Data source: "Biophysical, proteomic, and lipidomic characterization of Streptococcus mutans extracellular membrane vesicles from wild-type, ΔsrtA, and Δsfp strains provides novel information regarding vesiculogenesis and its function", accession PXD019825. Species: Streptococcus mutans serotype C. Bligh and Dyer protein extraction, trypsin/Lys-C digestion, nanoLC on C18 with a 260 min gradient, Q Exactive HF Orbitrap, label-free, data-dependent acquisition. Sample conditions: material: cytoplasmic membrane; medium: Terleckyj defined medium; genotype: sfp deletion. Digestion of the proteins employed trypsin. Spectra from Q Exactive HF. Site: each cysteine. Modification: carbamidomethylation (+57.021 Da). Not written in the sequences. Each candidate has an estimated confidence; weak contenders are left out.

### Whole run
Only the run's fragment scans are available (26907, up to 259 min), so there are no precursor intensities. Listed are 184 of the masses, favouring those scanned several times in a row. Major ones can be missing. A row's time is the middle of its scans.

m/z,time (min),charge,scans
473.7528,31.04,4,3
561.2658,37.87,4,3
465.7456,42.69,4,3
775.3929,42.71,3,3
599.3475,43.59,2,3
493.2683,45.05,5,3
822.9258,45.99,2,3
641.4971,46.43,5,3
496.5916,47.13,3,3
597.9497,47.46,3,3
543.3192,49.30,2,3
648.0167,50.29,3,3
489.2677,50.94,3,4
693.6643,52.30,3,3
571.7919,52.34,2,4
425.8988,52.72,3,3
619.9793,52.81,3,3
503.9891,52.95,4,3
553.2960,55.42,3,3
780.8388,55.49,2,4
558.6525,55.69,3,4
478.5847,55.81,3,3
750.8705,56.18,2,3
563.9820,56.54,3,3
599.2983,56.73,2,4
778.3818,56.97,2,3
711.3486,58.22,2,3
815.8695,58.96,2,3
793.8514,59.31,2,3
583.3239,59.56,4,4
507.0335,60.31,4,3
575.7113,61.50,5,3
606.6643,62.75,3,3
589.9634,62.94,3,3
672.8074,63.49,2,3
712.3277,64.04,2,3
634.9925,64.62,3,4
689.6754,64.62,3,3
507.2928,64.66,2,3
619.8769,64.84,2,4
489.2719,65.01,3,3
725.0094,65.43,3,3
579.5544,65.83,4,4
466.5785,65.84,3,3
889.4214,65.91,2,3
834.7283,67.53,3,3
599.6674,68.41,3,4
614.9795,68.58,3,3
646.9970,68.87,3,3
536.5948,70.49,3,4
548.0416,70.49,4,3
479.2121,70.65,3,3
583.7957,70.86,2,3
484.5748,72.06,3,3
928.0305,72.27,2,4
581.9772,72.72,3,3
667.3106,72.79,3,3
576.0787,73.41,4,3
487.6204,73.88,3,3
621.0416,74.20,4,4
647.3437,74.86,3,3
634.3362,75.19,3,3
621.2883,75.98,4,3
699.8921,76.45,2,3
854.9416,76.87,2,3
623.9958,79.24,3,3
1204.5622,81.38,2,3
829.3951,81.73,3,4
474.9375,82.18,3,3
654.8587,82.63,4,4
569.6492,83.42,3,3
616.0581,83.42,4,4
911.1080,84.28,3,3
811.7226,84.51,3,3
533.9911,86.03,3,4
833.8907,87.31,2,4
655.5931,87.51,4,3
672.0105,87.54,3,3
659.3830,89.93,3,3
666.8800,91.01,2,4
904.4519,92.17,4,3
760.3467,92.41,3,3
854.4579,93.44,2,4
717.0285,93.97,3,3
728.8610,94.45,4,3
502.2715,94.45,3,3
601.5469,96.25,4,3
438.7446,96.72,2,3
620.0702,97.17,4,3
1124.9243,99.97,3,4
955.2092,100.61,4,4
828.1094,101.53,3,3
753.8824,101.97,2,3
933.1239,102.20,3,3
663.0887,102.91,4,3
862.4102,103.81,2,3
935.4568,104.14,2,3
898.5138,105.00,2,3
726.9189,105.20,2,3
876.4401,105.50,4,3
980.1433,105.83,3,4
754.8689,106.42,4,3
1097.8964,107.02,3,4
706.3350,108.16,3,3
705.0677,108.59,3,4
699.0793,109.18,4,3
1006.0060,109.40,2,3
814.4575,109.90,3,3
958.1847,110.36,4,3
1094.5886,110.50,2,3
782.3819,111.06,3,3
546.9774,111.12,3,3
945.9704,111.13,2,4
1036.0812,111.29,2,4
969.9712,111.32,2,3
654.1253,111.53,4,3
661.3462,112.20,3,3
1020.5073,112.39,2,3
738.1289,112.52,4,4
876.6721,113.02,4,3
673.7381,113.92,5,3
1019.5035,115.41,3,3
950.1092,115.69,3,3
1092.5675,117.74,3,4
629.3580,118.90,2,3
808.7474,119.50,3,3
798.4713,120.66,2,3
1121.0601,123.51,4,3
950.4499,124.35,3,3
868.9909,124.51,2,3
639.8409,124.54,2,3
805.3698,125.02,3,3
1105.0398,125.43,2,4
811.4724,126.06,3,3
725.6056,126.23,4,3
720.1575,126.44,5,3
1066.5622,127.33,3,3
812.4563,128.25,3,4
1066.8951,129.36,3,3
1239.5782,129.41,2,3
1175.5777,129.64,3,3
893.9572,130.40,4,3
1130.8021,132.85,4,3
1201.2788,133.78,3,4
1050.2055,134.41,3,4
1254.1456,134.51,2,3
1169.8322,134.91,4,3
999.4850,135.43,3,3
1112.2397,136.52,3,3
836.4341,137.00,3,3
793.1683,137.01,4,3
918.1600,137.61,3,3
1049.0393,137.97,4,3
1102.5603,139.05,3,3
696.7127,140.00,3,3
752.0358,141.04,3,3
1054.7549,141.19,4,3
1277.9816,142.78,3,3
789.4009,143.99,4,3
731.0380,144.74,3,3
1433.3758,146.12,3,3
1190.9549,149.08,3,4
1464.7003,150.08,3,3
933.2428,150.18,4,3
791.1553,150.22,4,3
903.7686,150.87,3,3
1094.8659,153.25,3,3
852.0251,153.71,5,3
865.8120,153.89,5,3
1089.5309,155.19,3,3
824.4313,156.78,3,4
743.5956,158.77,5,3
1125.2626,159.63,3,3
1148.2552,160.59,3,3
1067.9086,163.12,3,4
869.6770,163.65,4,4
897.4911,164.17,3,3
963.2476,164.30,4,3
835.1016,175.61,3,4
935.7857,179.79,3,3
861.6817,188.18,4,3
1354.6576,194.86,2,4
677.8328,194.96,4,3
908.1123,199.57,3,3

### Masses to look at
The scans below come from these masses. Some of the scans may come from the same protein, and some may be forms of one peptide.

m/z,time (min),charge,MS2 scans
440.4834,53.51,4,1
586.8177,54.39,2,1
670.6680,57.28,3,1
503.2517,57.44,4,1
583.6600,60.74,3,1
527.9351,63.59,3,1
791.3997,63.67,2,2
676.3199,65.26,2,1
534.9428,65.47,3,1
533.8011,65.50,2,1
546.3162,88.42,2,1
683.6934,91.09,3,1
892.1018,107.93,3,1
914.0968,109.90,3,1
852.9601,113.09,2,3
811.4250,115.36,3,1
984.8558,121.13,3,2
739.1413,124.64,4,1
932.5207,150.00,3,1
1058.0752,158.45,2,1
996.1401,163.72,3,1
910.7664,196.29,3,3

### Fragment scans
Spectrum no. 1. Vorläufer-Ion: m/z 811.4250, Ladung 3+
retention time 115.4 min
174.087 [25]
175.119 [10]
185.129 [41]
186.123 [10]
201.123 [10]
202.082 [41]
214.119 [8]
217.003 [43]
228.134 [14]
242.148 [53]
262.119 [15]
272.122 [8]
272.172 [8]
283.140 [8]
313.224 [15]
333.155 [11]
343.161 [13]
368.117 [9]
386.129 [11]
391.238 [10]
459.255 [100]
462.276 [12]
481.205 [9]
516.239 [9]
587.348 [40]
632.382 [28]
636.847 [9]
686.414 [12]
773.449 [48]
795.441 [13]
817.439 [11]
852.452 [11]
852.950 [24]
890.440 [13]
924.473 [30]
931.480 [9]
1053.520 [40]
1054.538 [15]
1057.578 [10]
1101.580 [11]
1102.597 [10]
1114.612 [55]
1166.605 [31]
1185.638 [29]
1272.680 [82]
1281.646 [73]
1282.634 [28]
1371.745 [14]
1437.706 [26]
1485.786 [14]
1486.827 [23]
Peptide matches: unknown

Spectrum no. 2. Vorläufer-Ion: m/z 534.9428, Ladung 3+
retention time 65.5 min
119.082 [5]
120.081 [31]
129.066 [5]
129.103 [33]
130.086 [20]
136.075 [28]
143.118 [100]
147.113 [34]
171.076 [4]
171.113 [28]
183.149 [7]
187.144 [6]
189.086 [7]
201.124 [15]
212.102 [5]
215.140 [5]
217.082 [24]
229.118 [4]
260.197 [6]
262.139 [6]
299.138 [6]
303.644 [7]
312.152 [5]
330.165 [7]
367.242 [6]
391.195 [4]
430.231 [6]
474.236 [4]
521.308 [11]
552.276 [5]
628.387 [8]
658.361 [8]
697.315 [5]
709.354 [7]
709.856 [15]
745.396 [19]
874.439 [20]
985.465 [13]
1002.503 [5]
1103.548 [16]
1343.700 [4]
Peptide matches:
1. GLTDLTQESHNFIK, 0.99
Labelled peaks:
119.082 [5] ?
120.081 [31] imm. F
129.066 [5] ?
129.103 [33] y1-H2O
130.086 [20] y1-NH3
136.075 [28] ?
143.118 [100] a2
147.113 [34] y1
171.076 [4] ?
171.113 [28] b2
183.149 [7] ?
187.144 [6] LT-CO internal
189.086 [7] TD-CO internal
201.124 [15] DL-CO internal
212.102 [5] ?
215.140 [5] LT internal
217.082 [24] TD internal
229.118 [4] DL internal
260.197 [6] y2
262.139 [6] ?
299.138 [6] ?
303.644 [7] ?
312.152 [5] ?
330.165 [7] LTD internal
367.242 [6] ?
391.195 [4] ?
430.231 [6] ?
474.236 [4] ?
521.308 [11] y4
552.276 [5] y9++
628.387 [8] ?
658.361 [8] y5
697.315 [5] ?
709.354 [7] ?
709.856 [15] ?
745.396 [19] y6
874.439 [20] y7
985.465 [13] y8-NH3
1002.503 [5] y8
1103.548 [16] y9
1343.700 [4] ?

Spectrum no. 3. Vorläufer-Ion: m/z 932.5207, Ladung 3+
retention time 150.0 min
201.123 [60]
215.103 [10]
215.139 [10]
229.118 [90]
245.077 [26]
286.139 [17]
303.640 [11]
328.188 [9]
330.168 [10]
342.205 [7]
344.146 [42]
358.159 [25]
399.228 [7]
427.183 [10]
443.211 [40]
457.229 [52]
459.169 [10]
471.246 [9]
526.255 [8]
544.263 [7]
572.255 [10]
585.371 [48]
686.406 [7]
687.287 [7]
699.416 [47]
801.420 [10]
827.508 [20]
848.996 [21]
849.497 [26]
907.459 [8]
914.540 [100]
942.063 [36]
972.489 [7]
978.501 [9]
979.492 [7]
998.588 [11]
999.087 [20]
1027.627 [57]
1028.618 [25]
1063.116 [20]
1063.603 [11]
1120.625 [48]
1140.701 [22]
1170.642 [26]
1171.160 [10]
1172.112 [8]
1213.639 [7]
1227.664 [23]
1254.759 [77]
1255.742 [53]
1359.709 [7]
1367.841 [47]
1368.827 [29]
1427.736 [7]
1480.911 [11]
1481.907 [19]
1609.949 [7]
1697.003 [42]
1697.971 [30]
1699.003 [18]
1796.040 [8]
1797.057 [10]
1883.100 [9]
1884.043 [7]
Peptide matches:
1. LDIDVDELSVSELINLISKNPSLLR, 0.99
Labelled peaks:
201.123 [60] a2
215.103 [10] DV internal
215.139 [10] ?
229.118 [90] b2
245.077 [26] DE internal
286.139 [17] ?
303.640 [11] ?
328.188 [9] IDV internal
330.168 [10] ELS internal
342.205 [7] b3
344.146 [42] DID internal
358.159 [25] DEL internal
399.228 [7] ?
427.183 [10] ?
443.211 [40] DIDV internal
457.229 [52] b4
459.169 [10] DVDE internal
471.246 [9] ?
526.255 [8] ?
544.263 [7] ?
572.255 [10] ?
585.371 [48] y5
686.406 [7] ?
687.287 [7] ?
699.416 [47] y6
801.420 [10] ?
827.508 [20] y7
848.996 [21] y15++
849.497 [26] y15++ M+1
907.459 [8] ?
914.540 [100] y8
942.063 [36] y17++
972.489 [7] ?
978.501 [9] ?
979.492 [7] ?
998.588 [11] y18++
999.087 [20] y18++ M+1
1027.627 [57] y9
1028.618 [25] ?
1063.116 [20] y19++
1063.603 [11] ?
1120.625 [48] y20++
1140.701 [22] y10
1170.642 [26] ?
1171.160 [10] ?
1172.112 [8] ?
1213.639 [7] ?
1227.664 [23] y22++
1254.759 [77] y11
1255.742 [53] ?
1359.709 [7] ?
1367.841 [47] y12
1368.827 [29] ?
1427.736 [7] ?
1480.911 [11] y13
1481.907 [19] y13 M+1
1609.949 [7] y14
1697.003 [42] y15
1697.971 [30] ?
1699.003 [18] ?
1796.040 [8] y16
1797.057 [10] y16 M+1
1883.100 [9] y17
1884.043 [7] ?

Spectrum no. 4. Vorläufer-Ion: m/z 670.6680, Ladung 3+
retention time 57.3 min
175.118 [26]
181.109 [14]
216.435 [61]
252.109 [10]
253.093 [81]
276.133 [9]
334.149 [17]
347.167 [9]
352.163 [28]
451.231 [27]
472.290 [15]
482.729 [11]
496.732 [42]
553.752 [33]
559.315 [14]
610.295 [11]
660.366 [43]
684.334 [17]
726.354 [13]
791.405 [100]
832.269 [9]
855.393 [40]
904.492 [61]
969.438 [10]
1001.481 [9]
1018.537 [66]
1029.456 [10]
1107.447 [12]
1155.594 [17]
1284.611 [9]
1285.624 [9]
Peptide matches:
1. HDVVFQEHNIMTSPLSR, 0.99
Labelled peaks:
175.118 [26] y1
181.109 [14] ?
216.435 [61] ?
252.109 [10] HN internal
253.093 [81] b2
276.133 [9] FQ internal
334.149 [17] b3-H2O
347.167 [9] ?
352.163 [28] b3
451.231 [27] b4
472.290 [15] y4
482.729 [11] ?
496.732 [42] b8++
553.752 [33] b9++
559.315 [14] y5
610.295 [11] b10++
660.366 [43] y6
684.334 [17] ?
726.354 [13] b6
791.405 [100] y7
832.269 [9] ?
855.393 [40] b7
904.492 [61] y8
969.438 [10] ?
1001.481 [9] ?
1018.537 [66] y9
1029.456 [10] ?
1107.447 [12] ?
1155.594 [17] y10
1284.611 [9] ?
1285.624 [9] ?

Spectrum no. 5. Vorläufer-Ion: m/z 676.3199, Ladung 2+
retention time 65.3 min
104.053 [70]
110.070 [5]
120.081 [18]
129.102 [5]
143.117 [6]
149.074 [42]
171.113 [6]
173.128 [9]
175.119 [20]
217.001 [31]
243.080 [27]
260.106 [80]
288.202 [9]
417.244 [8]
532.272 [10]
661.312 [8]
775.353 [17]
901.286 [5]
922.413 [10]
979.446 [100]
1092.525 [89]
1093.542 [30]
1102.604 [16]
Peptide matches:
1. MQIGFNEDEIR, 0.99
Labelled peaks:
104.053 [70] imm. M
110.070 [5] ?
120.081 [18] imm. F
129.102 [5] ?
143.117 [6] IG-CO internal
149.074 [42] ?
171.113 [6] IG internal
173.128 [9] ?
175.119 [20] y1
217.001 [31] ?
243.080 [27] b2-NH3
260.106 [80] b2
288.202 [9] y2
417.244 [8] y3
532.272 [10] y4
661.312 [8] y5
775.353 [17] y6
901.286 [5] ?
922.413 [10] y7
979.446 [100] y8
1092.525 [89] y9
1093.542 [30] ?
1102.604 [16] ?

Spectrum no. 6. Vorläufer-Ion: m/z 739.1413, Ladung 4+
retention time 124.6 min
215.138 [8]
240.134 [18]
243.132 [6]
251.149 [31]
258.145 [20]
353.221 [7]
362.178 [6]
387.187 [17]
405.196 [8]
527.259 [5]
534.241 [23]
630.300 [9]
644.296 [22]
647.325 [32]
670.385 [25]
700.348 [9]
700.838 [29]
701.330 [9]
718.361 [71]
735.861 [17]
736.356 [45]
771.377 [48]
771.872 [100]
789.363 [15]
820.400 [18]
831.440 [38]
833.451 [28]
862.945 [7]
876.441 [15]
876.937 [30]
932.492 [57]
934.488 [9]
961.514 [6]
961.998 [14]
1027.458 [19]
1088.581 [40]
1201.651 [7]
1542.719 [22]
Peptide matches:
1. HLEFFN[+0.9840]THPYIAAPILGVTLALEEEK, 0.95
Labelled peaks:
215.138 [8] TL internal
240.134 [18] AAP internal
243.132 [6] LE internal
251.149 [31] b2
258.145 [20] y2-H2O
353.221 [7] IAAP internal
362.178 [6] b3-H2O
387.187 [17] y3-H2O
405.196 [8] y3
527.259 [5] b4
534.241 [23] y4
630.300 [9] y5-NH3
644.296 [22] b10++
647.325 [32] y5
670.385 [25] ?
700.348 [9] y6-H2O
700.838 [29] b11++
701.330 [9] y6-NH3
718.361 [71] y6
735.861 [17] ?
736.356 [45] b12++
771.377 [48] ?
771.872 [100] b13++
789.363 [15] b6
820.400 [18] b14++
831.440 [38] y7
833.451 [28] ?
862.945 [7] ?
876.441 [15] ?
876.937 [30] b15++
932.492 [57] y8
934.488 [9] ?
961.514 [6] ?
961.998 [14] b17++
1027.458 [19] b8
1088.581 [40] y10
1201.651 [7] y11
1542.719 [22] b13

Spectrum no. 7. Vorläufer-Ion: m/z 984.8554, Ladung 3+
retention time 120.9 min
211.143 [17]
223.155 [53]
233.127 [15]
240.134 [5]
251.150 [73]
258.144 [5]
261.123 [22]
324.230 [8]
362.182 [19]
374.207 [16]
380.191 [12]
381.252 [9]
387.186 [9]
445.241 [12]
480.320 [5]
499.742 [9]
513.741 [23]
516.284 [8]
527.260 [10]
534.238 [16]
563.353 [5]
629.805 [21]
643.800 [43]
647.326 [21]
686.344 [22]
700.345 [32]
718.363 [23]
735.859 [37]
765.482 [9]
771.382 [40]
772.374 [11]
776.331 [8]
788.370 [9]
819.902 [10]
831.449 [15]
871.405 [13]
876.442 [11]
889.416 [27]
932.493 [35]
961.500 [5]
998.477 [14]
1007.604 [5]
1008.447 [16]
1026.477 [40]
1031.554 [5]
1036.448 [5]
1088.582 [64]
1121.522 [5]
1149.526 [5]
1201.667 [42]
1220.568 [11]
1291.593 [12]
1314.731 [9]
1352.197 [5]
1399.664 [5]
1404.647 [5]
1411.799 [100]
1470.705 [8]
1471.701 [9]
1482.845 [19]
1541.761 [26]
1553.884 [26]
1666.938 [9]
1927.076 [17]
Against scan 6, this peptide measures about 0.99 Da lighter. The peaks in common include that scan's b4, y4, y5, y6, y7, y8, y10 and y11. Moved by the same mass, divided by the ion's charge: that scan's b6 to 788.370, b8 to 1026.477, b10++ to 643.800, b11++ to 700.345, b12++ to 735.859.
Peptide matches:
1. HLEFFNTHPYIAAPILGVTLALEEEK, 0.99
Labelled peaks:
211.143 [17] PI internal
223.155 [53] a2
233.127 [15] PY-CO internal
240.134 [5] AAP internal
251.150 [73] b2
258.144 [5] y2-H2O
261.123 [22] PY internal
324.230 [8] PIL internal
362.182 [19] b3-H2O
374.207 [16] PYI internal
380.191 [12] b3
381.252 [9] ?
387.186 [9] y3-H2O
445.241 [12] PYIA internal
480.320 [5] PILGV internal
499.742 [9] ?
513.741 [23] b8++
516.284 [8] y9++
527.260 [10] b4
534.238 [16] y4
563.353 [5] ?
629.805 [21] ?
643.800 [43] b10++
647.326 [21] y5
686.344 [22] ?
700.345 [32] b11++
718.363 [23] y6
735.859 [37] b12++
765.482 [9] ?
771.382 [40] b13++
772.374 [11] ?
776.331 [8] ?
788.370 [9] b6
819.902 [10] b14++
831.449 [15] y7
871.405 [13] b7-H2O
876.442 [11] b15++
889.416 [27] b7
932.493 [35] y8
961.500 [5] b17++
998.477 [14] a8
1007.604 [5] ?
1008.447 [16] ?
1026.477 [40] b8
1031.554 [5] y9
1036.448 [5] ?
1088.582 [64] y10
1121.522 [5] ?
1149.526 [5] ?
1201.667 [42] y11
1220.568 [11] ?
1291.593 [12] ?
1314.731 [9] y12
1352.197 [5] ?
1399.664 [5] b11
1404.647 [5] ?
1411.799 [100] y13
1470.705 [8] b12
1471.701 [9] b12 M+1
1482.845 [19] y14
1541.761 [26] b13
1553.884 [26] y15
1666.938 [9] y16
1927.076 [17] y18

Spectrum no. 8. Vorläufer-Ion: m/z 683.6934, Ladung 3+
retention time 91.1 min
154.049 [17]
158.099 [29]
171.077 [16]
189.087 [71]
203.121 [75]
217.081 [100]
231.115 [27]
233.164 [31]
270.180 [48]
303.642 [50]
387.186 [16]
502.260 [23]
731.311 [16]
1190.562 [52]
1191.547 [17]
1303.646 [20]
Peptide matches:
1. SEIGVLFLNSYNHDVLTK, 0.60
Labelled peaks:
154.049 [17] ?
158.099 [29] ?
171.077 [16] ?
189.087 [71] a2
203.121 [75] ?
217.081 [100] b2
231.115 [27] ?
233.164 [31] ?
270.180 [48] IGV internal
303.642 [50] ?
387.186 [16] b4
502.260 [23] ?
731.311 [16] ?
1190.562 [52] y10
1191.547 [17] ?
1303.646 [20] y11

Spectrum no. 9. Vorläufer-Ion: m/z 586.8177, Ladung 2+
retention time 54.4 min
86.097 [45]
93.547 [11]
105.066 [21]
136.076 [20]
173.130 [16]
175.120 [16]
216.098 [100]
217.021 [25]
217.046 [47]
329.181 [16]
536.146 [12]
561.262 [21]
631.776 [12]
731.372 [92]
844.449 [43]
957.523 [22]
Peptide matches:
1. SQLLGLADEAR, 0.99
Labelled peaks:
86.097 [45] imm. L/I
93.547 [11] ?
105.066 [21] ?
136.076 [20] ?
173.130 [16] ?
175.120 [16] y1
216.098 [100] b2
217.021 [25] ?
217.046 [47] ?
329.181 [16] b3
536.146 [12] ?
561.262 [21] y5
631.776 [12] ?
731.372 [92] y7
844.449 [43] y8
957.523 [22] y9

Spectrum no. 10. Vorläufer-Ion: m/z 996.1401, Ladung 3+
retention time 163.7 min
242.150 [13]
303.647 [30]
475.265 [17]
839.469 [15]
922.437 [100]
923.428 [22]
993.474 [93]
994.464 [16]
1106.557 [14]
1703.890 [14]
Peptide matches:
1. IQEYNYSFLSETIEYLAGQFDSNVR, 0.60
Labelled peaks:
242.150 [13] b2
303.647 [30] ?
475.265 [17] y4
839.469 [15] ?
922.437 [100] y8
923.428 [22] ?
993.474 [93] y9
994.464 [16] ?
1106.557 [14] y10
1703.890 [14] ?

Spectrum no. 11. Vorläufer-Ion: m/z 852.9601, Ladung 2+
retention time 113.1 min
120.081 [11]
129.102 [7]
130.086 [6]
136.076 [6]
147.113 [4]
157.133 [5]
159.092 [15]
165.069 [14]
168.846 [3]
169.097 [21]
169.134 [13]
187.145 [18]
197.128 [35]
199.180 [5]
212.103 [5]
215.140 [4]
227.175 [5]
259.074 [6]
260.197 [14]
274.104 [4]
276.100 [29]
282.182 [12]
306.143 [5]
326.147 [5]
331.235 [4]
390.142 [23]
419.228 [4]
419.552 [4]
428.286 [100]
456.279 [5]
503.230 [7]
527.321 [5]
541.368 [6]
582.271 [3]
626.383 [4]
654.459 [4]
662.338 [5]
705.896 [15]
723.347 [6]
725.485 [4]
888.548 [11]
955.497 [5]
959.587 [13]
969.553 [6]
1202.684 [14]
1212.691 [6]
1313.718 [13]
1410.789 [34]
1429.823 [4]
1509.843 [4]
Peptide matches:
1. M[+15.9949]QNLGWAYALIPAIK, 0.99
Labelled peaks:
120.081 [11] ?
129.102 [7] y1-H2O
130.086 [6] y1-NH3
136.076 [6] imm. Y
147.113 [4] y1
157.133 [5] ?
159.092 [15] imm. W
165.069 [14] ?
168.846 [3] ?
169.097 [21] PA internal
169.134 [13] ?
187.145 [18] ?
197.128 [35] ?
199.180 [5] LI-CO internal
212.103 [5] b2-CH4SO
215.140 [4] ?
227.175 [5] LI internal
259.074 [6] b2-NH3
260.197 [14] y2
274.104 [4] ?
276.100 [29] b2
282.182 [12] IPA internal
306.143 [5] AYA internal
326.147 [5] b3-CH4SO
331.235 [4] y3
390.142 [23] b3
419.228 [4] AYAL internal
419.552 [4] ?
428.286 [100] y4
456.279 [5] ?
503.230 [7] b4
527.321 [5] ?
541.368 [6] y5
582.271 [3] ?
626.383 [4] ?
654.459 [4] y6
662.338 [5] ?
705.896 [15] ?
723.347 [6] ?
725.485 [4] y7
888.548 [11] y8
955.497 [5] ?
959.587 [13] y9
969.553 [6] ?
1202.684 [14] y11
1212.691 [6] ?
1313.718 [13] ?
1410.789 [34] ?
1429.823 [4] y13
1509.843 [4] ?

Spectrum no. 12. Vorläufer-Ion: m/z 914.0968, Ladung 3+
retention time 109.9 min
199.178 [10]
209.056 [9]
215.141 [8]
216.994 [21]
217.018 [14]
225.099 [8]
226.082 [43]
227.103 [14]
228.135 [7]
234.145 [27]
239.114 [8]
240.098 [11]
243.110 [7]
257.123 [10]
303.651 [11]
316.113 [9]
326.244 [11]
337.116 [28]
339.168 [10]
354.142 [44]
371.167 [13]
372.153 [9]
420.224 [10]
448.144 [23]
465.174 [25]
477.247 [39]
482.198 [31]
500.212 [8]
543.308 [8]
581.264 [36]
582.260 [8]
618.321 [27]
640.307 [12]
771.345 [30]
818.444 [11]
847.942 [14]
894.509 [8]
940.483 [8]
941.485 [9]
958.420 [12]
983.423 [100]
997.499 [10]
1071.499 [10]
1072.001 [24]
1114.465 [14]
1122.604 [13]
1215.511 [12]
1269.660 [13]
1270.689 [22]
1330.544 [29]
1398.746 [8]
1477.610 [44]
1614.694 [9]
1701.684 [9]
Peptide matches:
1. ENQQVLLLTSHFDTMPDMYGWSK, 0.99
Labelled peaks:
199.178 [10] ?
209.056 [9] ?
215.141 [8] ?
216.994 [21] ?
217.018 [14] ?
225.099 [8] SH internal
226.082 [43] b2-H2O
227.103 [14] ?
228.135 [7] QV internal
234.145 [27] y2
239.114 [8] ?
240.098 [11] ?
243.110 [7] NQ internal
257.123 [10] QQ internal
303.651 [11] ?
316.113 [9] ?
326.244 [11] VLL internal
337.116 [28] ?
339.168 [10] ?
354.142 [44] b3-H2O
371.167 [13] NQQ internal
372.153 [9] b3
420.224 [10] y3
448.144 [23] ?
465.174 [25] ?
477.247 [39] y4
482.198 [31] b4-H2O
500.212 [8] b4
543.308 [8] ?
581.264 [36] b5-H2O
582.260 [8] b5-NH3
618.321 [27] ?
640.307 [12] y5
771.345 [30] y6
818.444 [11] ?
847.942 [14] ?
894.509 [8] ?
940.483 [8] ?
941.485 [9] ?
958.420 [12] y16++
983.423 [100] y8
997.499 [10] ?
1071.499 [10] y18++
1072.001 [24] y18++ M+1
1114.465 [14] y9
1122.604 [13] ?
1215.511 [12] y10
1269.660 [13] ?
1270.689 [22] ?
1330.544 [29] y11
1398.746 [8] ?
1477.610 [44] y12
1614.694 [9] y13
1701.684 [9] y14

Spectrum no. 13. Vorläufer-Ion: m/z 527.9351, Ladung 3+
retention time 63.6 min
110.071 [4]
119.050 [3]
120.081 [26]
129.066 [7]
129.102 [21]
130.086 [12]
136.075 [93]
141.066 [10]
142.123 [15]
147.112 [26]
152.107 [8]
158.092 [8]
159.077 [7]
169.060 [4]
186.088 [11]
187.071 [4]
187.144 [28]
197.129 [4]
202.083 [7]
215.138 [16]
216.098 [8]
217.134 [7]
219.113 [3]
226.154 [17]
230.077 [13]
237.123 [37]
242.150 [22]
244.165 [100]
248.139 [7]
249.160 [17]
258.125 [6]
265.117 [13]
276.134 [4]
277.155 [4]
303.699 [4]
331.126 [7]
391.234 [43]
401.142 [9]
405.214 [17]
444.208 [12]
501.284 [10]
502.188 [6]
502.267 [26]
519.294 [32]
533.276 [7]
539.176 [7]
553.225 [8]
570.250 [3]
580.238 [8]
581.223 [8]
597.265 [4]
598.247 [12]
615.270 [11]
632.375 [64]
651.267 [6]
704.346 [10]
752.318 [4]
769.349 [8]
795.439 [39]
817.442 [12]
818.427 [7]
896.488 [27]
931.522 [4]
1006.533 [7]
Peptide matches:
1. LTNDNGATYIQFPK, 0.99
Labelled peaks:
110.071 [4] ?
119.050 [3] ?
120.081 [26] imm. F
129.066 [7] GA internal
129.102 [21] y1-H2O
130.086 [12] y1-NH3
136.075 [93] imm. Y
141.066 [10] ?
142.123 [15] ?
147.112 [26] y1
152.107 [8] ?
158.092 [8] ?
159.077 [7] ?
169.060 [4] ?
186.088 [11] ?
187.071 [4] ?
187.144 [28] a2
197.129 [4] b2-H2O
202.083 [7] ND-CO internal
215.138 [16] b2
216.098 [8] TN internal
217.134 [7] ?
219.113 [3] ?
226.154 [17] y2-H2O
230.077 [13] ND internal
237.123 [37] TY-CO internal
242.150 [22] IQ internal
244.165 [100] y2
248.139 [7] QF-CO internal
249.160 [17] YI-CO internal
258.125 [6] ?
265.117 [13] TY internal
276.134 [4] QF internal
277.155 [4] YI internal
303.699 [4] ?
331.126 [7] TND internal
391.234 [43] y3
401.142 [9] NDNG internal
405.214 [17] YIQ internal
444.208 [12] b4
501.284 [10] y4-H2O
502.188 [6] ?
502.267 [26] y4-NH3
519.294 [32] y4
533.276 [7] ?
539.176 [7] ?
553.225 [8] ?
570.250 [3] ?
580.238 [8] ?
581.223 [8] ?
597.265 [4] b6-H2O
598.247 [12] b6-NH3
615.270 [11] b6
632.375 [64] y5
651.267 [6] ?
704.346 [10] ?
752.318 [4] ?
769.349 [8] b8-H2O
795.439 [39] y6
817.442 [12] ?
818.427 [7] ?
896.488 [27] y7
931.522 [4] ?
1006.533 [7] y9-H2O

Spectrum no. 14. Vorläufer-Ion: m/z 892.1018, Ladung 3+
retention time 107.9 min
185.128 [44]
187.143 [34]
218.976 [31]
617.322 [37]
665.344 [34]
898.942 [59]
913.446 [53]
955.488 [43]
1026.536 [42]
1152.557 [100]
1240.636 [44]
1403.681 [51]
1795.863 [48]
Peptide matches:
1. ALSTMFDLPASHYDVITFQGAYAR, 0.90
Labelled peaks:
185.128 [44] b2
187.143 [34] ?
218.976 [31] ?
617.322 [37] ?
665.344 [34] y6
898.942 [59] ?
913.446 [53] y8
955.488 [43] ?
1026.536 [42] y9
1152.557 [100] ?
1240.636 [44] y11
1403.681 [51] y12
1795.863 [48] y16

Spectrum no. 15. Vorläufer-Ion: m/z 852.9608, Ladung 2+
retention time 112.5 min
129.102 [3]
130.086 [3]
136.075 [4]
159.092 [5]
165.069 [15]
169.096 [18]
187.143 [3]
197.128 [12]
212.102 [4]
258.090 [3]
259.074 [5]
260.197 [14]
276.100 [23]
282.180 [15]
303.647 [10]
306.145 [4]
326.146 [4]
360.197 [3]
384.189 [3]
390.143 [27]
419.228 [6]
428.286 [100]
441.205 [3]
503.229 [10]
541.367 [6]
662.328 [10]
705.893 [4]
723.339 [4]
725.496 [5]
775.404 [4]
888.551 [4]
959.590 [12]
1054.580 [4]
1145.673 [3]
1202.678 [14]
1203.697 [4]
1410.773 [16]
The same precursor as scan 11. Recurring here: scan 11's b4, y2, y4, y5, y7, y8, y9 and y11.
Peptide matches:
1. M[+15.9949]QNLGWAYALIPAIK, 0.99
Labelled peaks:
129.102 [3] y1-H2O
130.086 [3] y1-NH3
136.075 [4] imm. Y
159.092 [5] imm. W
165.069 [15] ?
169.096 [18] PA internal
187.143 [3] ?
197.128 [12] ?
212.102 [4] b2-CH4SO
258.090 [3] b2-H2O
259.074 [5] b2-NH3
260.197 [14] y2
276.100 [23] b2
282.180 [15] IPA internal
303.647 [10] ?
306.145 [4] AYA internal
326.146 [4] b3-CH4SO
360.197 [3] ?
384.189 [3] ?
390.143 [27] b3
419.228 [6] AYAL internal
428.286 [100] y4
441.205 [3] ?
503.229 [10] b4
541.367 [6] y5
662.328 [10] ?
705.893 [4] ?
723.339 [4] ?
725.496 [5] y7
775.404 [4] ?
888.551 [4] y8
959.590 [12] y9
1054.580 [4] ?
1145.673 [3] y10
1202.678 [14] y11
1203.697 [4] ?
1410.773 [16] ?

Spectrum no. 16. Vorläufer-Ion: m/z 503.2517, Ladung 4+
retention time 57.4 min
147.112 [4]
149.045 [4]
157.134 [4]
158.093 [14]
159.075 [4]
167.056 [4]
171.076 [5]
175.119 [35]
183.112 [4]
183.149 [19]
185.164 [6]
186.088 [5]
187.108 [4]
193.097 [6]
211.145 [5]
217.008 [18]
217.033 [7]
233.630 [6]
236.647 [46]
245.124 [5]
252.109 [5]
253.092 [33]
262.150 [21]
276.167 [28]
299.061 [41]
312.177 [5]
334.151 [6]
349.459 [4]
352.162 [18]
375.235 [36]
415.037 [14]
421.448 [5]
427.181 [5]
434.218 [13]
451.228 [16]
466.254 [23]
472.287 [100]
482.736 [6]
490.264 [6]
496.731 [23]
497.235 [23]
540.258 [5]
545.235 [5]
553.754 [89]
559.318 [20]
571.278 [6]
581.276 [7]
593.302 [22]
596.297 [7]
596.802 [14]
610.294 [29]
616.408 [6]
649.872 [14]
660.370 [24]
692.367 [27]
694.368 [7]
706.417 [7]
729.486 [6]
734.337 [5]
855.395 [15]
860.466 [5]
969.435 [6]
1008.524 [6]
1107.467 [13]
The same neutral mass as scan 4, at another charge and at about the same time. Recurring here: scan 4's b7, b8++, b9++, b10++, y1, y4, y5 and y6.
Peptide matches:
1. HDVVFQEHNIMTSPLSR, 0.99
Labelled peaks:
147.112 [4] ?
149.045 [4] ?
157.134 [4] ?
158.093 [14] y1-NH3
159.075 [4] ?
167.056 [4] ?
171.076 [5] ?
175.119 [35] y1
183.112 [4] ?
183.149 [19] PL-CO internal
185.164 [6] ?
186.088 [5] ?
187.108 [4] ?
193.097 [6] ?
211.145 [5] PL internal
217.008 [18] ?
217.033 [7] ?
233.630 [6] ?
236.647 [46] y4++
245.124 [5] y2-NH3
252.109 [5] HN internal
253.092 [33] b2
262.150 [21] y2
276.167 [28] ?
299.061 [41] ?
312.177 [5] ?
334.151 [6] b3-H2O
349.459 [4] ?
352.162 [18] b3
375.235 [36] y3
415.037 [14] ?
421.448 [5] ?
427.181 [5] ?
434.218 [13] ?
451.228 [16] b4
466.254 [23] ?
472.287 [100] y4
482.736 [6] ?
490.264 [6] ?
496.731 [23] b8++
497.235 [23] b8++ M+1
540.258 [5] ?
545.235 [5] b9-NH3++
553.754 [89] b9++
559.318 [20] y5
571.278 [6] ?
581.276 [7] ?
593.302 [22] ?
596.297 [7] ?
596.802 [14] ?
610.294 [29] b10++
616.408 [6] ?
649.872 [14] ?
660.370 [24] y6
692.367 [27] ?
694.368 [7] ?
706.417 [7] ?
729.486 [6] ?
734.337 [5] ?
855.395 [15] b7
860.466 [5] ?
969.435 [6] ?
1008.524 [6] ?
1107.467 [13] ?

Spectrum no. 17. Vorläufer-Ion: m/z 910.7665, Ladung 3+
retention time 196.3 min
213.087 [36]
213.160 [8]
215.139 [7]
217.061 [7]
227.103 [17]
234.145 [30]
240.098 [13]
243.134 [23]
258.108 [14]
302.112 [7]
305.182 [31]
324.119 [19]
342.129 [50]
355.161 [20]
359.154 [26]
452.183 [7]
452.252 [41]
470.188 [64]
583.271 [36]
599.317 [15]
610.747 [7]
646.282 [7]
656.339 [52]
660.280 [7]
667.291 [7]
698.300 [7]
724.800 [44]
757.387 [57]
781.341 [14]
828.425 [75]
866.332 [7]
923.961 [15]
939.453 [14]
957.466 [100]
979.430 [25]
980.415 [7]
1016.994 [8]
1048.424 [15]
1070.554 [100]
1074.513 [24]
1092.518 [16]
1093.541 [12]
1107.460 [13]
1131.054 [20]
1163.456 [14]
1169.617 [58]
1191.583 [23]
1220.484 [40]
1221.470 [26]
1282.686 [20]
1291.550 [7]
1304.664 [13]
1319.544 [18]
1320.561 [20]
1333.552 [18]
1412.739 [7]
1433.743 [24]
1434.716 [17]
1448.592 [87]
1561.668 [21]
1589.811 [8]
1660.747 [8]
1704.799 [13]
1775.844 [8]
Peptide matches: no reliable match

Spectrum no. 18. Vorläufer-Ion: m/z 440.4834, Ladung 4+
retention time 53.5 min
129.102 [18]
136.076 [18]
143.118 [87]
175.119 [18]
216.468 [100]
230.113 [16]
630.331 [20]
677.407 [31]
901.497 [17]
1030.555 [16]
Against scan 2, this peptide measures about 156.10 Da heavier. Shifted by that mass, divided by the ion's charge: that scan's y4 to 677.407 (y5 here), y6 to 901.497 (y7 here), y7 to 1030.555 (y8 here), y9++ to 630.331 (y10++ here).
Peptide matches:
1. GLTDLTQESHNFIKR, 0.90
Labelled peaks:
129.102 [18] ?
136.076 [18] ?
143.118 [87] a2
175.119 [18] y1
216.468 [100] ?
230.113 [16] TQ internal
630.331 [20] y10++
677.407 [31] y5
901.497 [17] y7
1030.555 [16] y8

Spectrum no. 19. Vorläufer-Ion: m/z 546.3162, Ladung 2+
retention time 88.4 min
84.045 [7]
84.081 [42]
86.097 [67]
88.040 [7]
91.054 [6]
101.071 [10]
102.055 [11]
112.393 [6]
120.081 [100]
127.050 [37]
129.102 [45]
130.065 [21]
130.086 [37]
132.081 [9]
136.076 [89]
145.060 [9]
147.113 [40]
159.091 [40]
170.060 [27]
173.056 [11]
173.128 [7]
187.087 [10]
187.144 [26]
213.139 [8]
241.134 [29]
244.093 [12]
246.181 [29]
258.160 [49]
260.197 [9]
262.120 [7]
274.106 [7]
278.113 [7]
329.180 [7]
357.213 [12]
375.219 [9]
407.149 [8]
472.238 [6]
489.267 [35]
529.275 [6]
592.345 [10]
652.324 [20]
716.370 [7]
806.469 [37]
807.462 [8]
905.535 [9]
Peptide matches:
1. WVTINFALK, 0.99
Labelled peaks:
84.045 [7] ?
84.081 [42] imm. K-NH3
86.097 [67] imm. L/I
88.040 [7] ?
91.054 [6] ?
101.071 [10] ?
102.055 [11] ?
112.393 [6] ?
120.081 [100] imm. F
127.050 [37] ?
129.102 [45] y1-H2O
130.065 [21] ?
130.086 [37] y1-NH3
132.081 [9] ?
136.076 [89] ?
145.060 [9] ?
147.113 [40] y1
159.091 [40] imm. W
170.060 [27] ?
173.056 [11] ?
173.128 [7] ?
187.087 [10] ?
187.144 [26] ?
213.139 [8] ?
241.134 [29] ?
244.093 [12] ?
246.181 [29] ?
258.160 [49] a2
260.197 [9] y2
262.120 [7] NF internal
274.106 [7] ?
278.113 [7] ?
329.180 [7] TIN internal
357.213 [12] ?
375.219 [9] ?
407.149 [8] ?
472.238 [6] ?
489.267 [35] ?
529.275 [6] ?
592.345 [10] y5
652.324 [20] ?
716.370 [7] ?
806.469 [37] y7
807.462 [8] ?
905.535 [9] y8

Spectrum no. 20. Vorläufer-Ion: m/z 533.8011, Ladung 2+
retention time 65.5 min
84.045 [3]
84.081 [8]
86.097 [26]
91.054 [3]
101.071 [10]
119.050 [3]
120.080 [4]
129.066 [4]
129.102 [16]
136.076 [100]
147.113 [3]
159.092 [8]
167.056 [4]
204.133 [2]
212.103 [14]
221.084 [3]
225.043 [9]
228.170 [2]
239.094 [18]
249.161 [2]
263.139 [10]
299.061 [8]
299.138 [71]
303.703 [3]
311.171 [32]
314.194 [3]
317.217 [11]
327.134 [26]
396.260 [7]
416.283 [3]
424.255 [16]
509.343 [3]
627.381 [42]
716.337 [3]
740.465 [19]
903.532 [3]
Peptide matches:
1. YYLPNVIGK, 0.99
Labelled peaks:
84.045 [3] ?
84.081 [8] imm. K-NH3
86.097 [26] imm. L/I
91.054 [3] ?
101.071 [10] ?
119.050 [3] ?
120.080 [4] ?
129.066 [4] ?
129.102 [16] y1-H2O
136.076 [100] imm. Y
147.113 [3] y1
159.092 [8] ?
167.056 [4] ?
204.133 [2] y2
212.103 [14] PN internal
221.084 [3] ?
225.043 [9] ?
228.170 [2] ?
239.094 [18] ?
249.161 [2] ?
263.139 [10] ?
299.061 [8] ?
299.138 [71] a2
303.703 [3] ?
311.171 [32] PNV internal
314.194 [3] y6++
317.217 [11] y3
327.134 [26] b2
396.260 [7] ?
416.283 [3] y4
424.255 [16] LPNV internal
509.343 [3] ?
627.381 [42] y6
716.337 [3] ?
740.465 [19] y7
903.532 [3] y8

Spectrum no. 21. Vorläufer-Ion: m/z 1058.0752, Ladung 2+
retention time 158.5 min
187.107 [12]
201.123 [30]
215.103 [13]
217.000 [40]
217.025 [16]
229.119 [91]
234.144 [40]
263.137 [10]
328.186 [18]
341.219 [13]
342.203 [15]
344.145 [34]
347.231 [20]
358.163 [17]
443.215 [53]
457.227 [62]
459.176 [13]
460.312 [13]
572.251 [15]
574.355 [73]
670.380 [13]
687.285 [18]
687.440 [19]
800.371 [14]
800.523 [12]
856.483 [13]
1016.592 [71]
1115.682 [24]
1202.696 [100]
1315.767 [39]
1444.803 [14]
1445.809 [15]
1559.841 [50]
Against scan 3, the neutral mass is about 680.40 Da lighter. The peaks in common include scan 3's b2, b3 and b4. Moved by the same mass: scan 3's y9 to 347.231 (y3 here), y11 to 574.355 (y5 here), y12 to 687.440 (y6 here), y13 to 800.523 (y7 here), y15 to 1016.592 (y9 here).
Peptide matches:
1. LDIDVDELSVSELINLISK, 0.99
Labelled peaks:
187.107 [12] SV internal
201.123 [30] a2
215.103 [13] DV internal
217.000 [40] ?
217.025 [16] ?
229.119 [91] b2
234.144 [40] y2
263.137 [10] ?
328.186 [18] IDV internal
341.219 [13] LIN internal
342.203 [15] b3
344.145 [34] DID internal
347.231 [20] y3
358.163 [17] DEL internal
443.215 [53] DIDV internal
457.227 [62] b4
459.176 [13] ?
460.312 [13] y4
572.251 [15] ?
574.355 [73] y5
670.380 [13] ?
687.285 [18] ?
687.440 [19] y6
800.371 [14] b7
800.523 [12] y7
856.483 [13] ?
1016.592 [71] y9
1115.682 [24] y10
1202.696 [100] y11
1315.767 [39] y12
1444.803 [14] y13
1445.809 [15] y13 M+1
1559.841 [50] y14

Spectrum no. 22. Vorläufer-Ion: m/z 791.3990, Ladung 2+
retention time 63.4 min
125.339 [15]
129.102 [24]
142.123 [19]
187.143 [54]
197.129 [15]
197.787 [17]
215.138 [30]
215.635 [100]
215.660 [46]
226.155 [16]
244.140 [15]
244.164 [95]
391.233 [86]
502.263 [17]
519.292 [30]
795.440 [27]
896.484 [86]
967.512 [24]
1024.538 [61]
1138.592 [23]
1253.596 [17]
The same neutral mass as scan 13, at another charge and at about the same time. Recurring here: that scan's b2, y2, y3, y4, y6 and y7.
Peptide matches:
1. LTNDNGATYIQFPK, 0.99
Labelled peaks:
125.339 [15] ?
129.102 [24] y1-H2O
142.123 [19] ?
187.143 [54] a2
197.129 [15] b2-H2O
197.787 [17] ?
215.138 [30] b2
215.635 [100] ?
215.660 [46] ?
226.155 [16] y2-H2O
244.140 [15] ?
244.164 [95] y2
391.233 [86] y3
502.263 [17] y4-NH3
519.292 [30] y4
795.440 [27] y6
896.484 [86] y7
967.512 [24] y8
1024.538 [61] y9
1138.592 [23] y10
1253.596 [17] y11

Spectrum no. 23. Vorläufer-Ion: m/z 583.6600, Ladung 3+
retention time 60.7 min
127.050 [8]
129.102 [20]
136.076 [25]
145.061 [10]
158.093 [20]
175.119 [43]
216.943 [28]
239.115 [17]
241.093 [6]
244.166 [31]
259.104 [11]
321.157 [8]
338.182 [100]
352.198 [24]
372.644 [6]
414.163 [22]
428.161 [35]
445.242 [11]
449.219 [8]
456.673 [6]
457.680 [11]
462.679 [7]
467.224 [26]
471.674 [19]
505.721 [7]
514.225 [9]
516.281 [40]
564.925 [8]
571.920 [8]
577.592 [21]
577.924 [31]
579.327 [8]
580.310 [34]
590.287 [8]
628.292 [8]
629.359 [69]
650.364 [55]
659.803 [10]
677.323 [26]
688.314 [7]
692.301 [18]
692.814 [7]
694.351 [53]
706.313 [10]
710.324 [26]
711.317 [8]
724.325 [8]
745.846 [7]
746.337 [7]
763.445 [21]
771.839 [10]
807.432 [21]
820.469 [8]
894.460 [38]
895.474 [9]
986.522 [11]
Peptide matches:
1. THLLNAIGNSVLASNPK, 0.99
Labelled peaks:
127.050 [8] ?
129.102 [20] y1-H2O
136.076 [25] ?
145.061 [10] ?
158.093 [20] ?
175.119 [43] ?
216.943 [28] ?
239.115 [17] b2
241.093 [6] GNS-H2O internal
244.166 [31] y2
259.104 [11] GNS internal
321.157 [8] ?
338.182 [100] ?
352.198 [24] b3
372.644 [6] ?
414.163 [22] ?
428.161 [35] ?
445.242 [11] y4
449.219 [8] ?
456.673 [6] ?
457.680 [11] ?
462.679 [7] ?
467.224 [26] ?
471.674 [19] ?
505.721 [7] ?
514.225 [9] ?
516.281 [40] y5
564.925 [8] ?
571.920 [8] ?
577.592 [21] ?
577.924 [31] ?
579.327 [8] b5
580.310 [34] ?
590.287 [8] ?
628.292 [8] ?
629.359 [69] y6
650.364 [55] b6
659.803 [10] ?
677.323 [26] ?
688.314 [7] ?
692.301 [18] ?
692.814 [7] ?
694.351 [53] ?
706.313 [10] ?
710.324 [26] ?
711.317 [8] ?
724.325 [8] ?
745.846 [7] ?
746.337 [7] ?
763.445 [21] b7
771.839 [10] ?
807.432 [21] ?
820.469 [8] b8
894.460 [38] ?
895.474 [9] ?
986.522 [11] y10

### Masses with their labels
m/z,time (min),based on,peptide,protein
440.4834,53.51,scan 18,GLTDLTQESHNFIKR,aga
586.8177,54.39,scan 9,SQLLGLADEAR,aga
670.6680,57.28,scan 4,HDVVFQEHNIMTSPLSR,spx
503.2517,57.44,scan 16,HDVVFQEHNIMTSPLSR,spx
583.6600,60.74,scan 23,THLLNAIGNSVLASNPK,dnaA
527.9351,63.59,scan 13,LTNDNGATYIQFPK,PTS mannose/fructose/sorbose transporter family subunit IID (A0AAX1K2R3)
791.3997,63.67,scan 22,LTNDNGATYIQFPK,PTS mannose/fructose/sorbose transporter family subunit IID (A0AAX1K2R3)
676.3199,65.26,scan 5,MQIGFNEDEIR,spx
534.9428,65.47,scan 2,GLTDLTQESHNFIK,aga
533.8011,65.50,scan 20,YYLPNVIGK,pbp2x
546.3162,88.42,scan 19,WVTINFALK,PTS mannose/fructose/sorbose transporter family subunit IID (A0AAX1K2R3)
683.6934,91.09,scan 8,SEIGVLFLNSYNHDVLTK (uncertain),"LysR family transcriptional regulator (A0AAX1K3G5), if the peptide is right"
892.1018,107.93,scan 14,ALSTMFDLPASHYDVITFQGAYAR,aga
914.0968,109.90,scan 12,ENQQVLLLTSHFDTMPDMYGWSK,pbp2x
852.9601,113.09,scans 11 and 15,M[+15.9949]QNLGWAYALIPAIK,PTS mannose/fructose/sorbose transporter family subunit IID (A0AAX1K2R3)
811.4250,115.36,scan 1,unknown,-
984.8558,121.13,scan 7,HLEFFNTHPYIAAPILGVTLALEEEK,PTS mannose/fructose/sorbose transporter family subunit IID (A0AAX1K2R3)
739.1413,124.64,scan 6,HLEFFN[+0.9840]THPYIAAPILGVTLALEEEK,PTS mannose/fructose/sorbose transporter family subunit IID (A0AAX1K2R3)
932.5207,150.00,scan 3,LDIDVDELSVSELINLISKNPSLLR,spx
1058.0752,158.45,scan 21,LDIDVDELSVSELINLISK,spx
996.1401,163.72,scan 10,IQEYNYSFLSETIEYLAGQFDSNVR (uncertain),"dnaA, if the peptide is right"
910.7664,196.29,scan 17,unknown,-

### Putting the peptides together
- Scans 2, 9, 14 and 18: 4 peptides of Alpha-galactosidase (aga, P27756). These scans cover residues 172-195, 297-311 and 340-350 of its 720 residues.
- Scans 3, 4, 5, 16 and 21: 4 peptides of Global transcriptional regulator Spx (spx, Q8DU17). These scans cover residues 23-39, 67-91 and 101-111 of its 137 residues.
- Scans 6, 7, 11, 13, 15, 19 and 22: 4 peptides of PTS mannose/fructose/sorbose transporter family subunit IID (IGS65_009085, A0AAX1K2R3). These scans cover residues 31-45, 61-86, 200-208 and 214-227 of its 308 residues.
- Scans 12 and 20: 2 peptides of Penicillin-binding protein PBP2X (pbp2x, A0AAX1K0V7). These scans cover residues 634-642 and 680-702 of its 749 residues.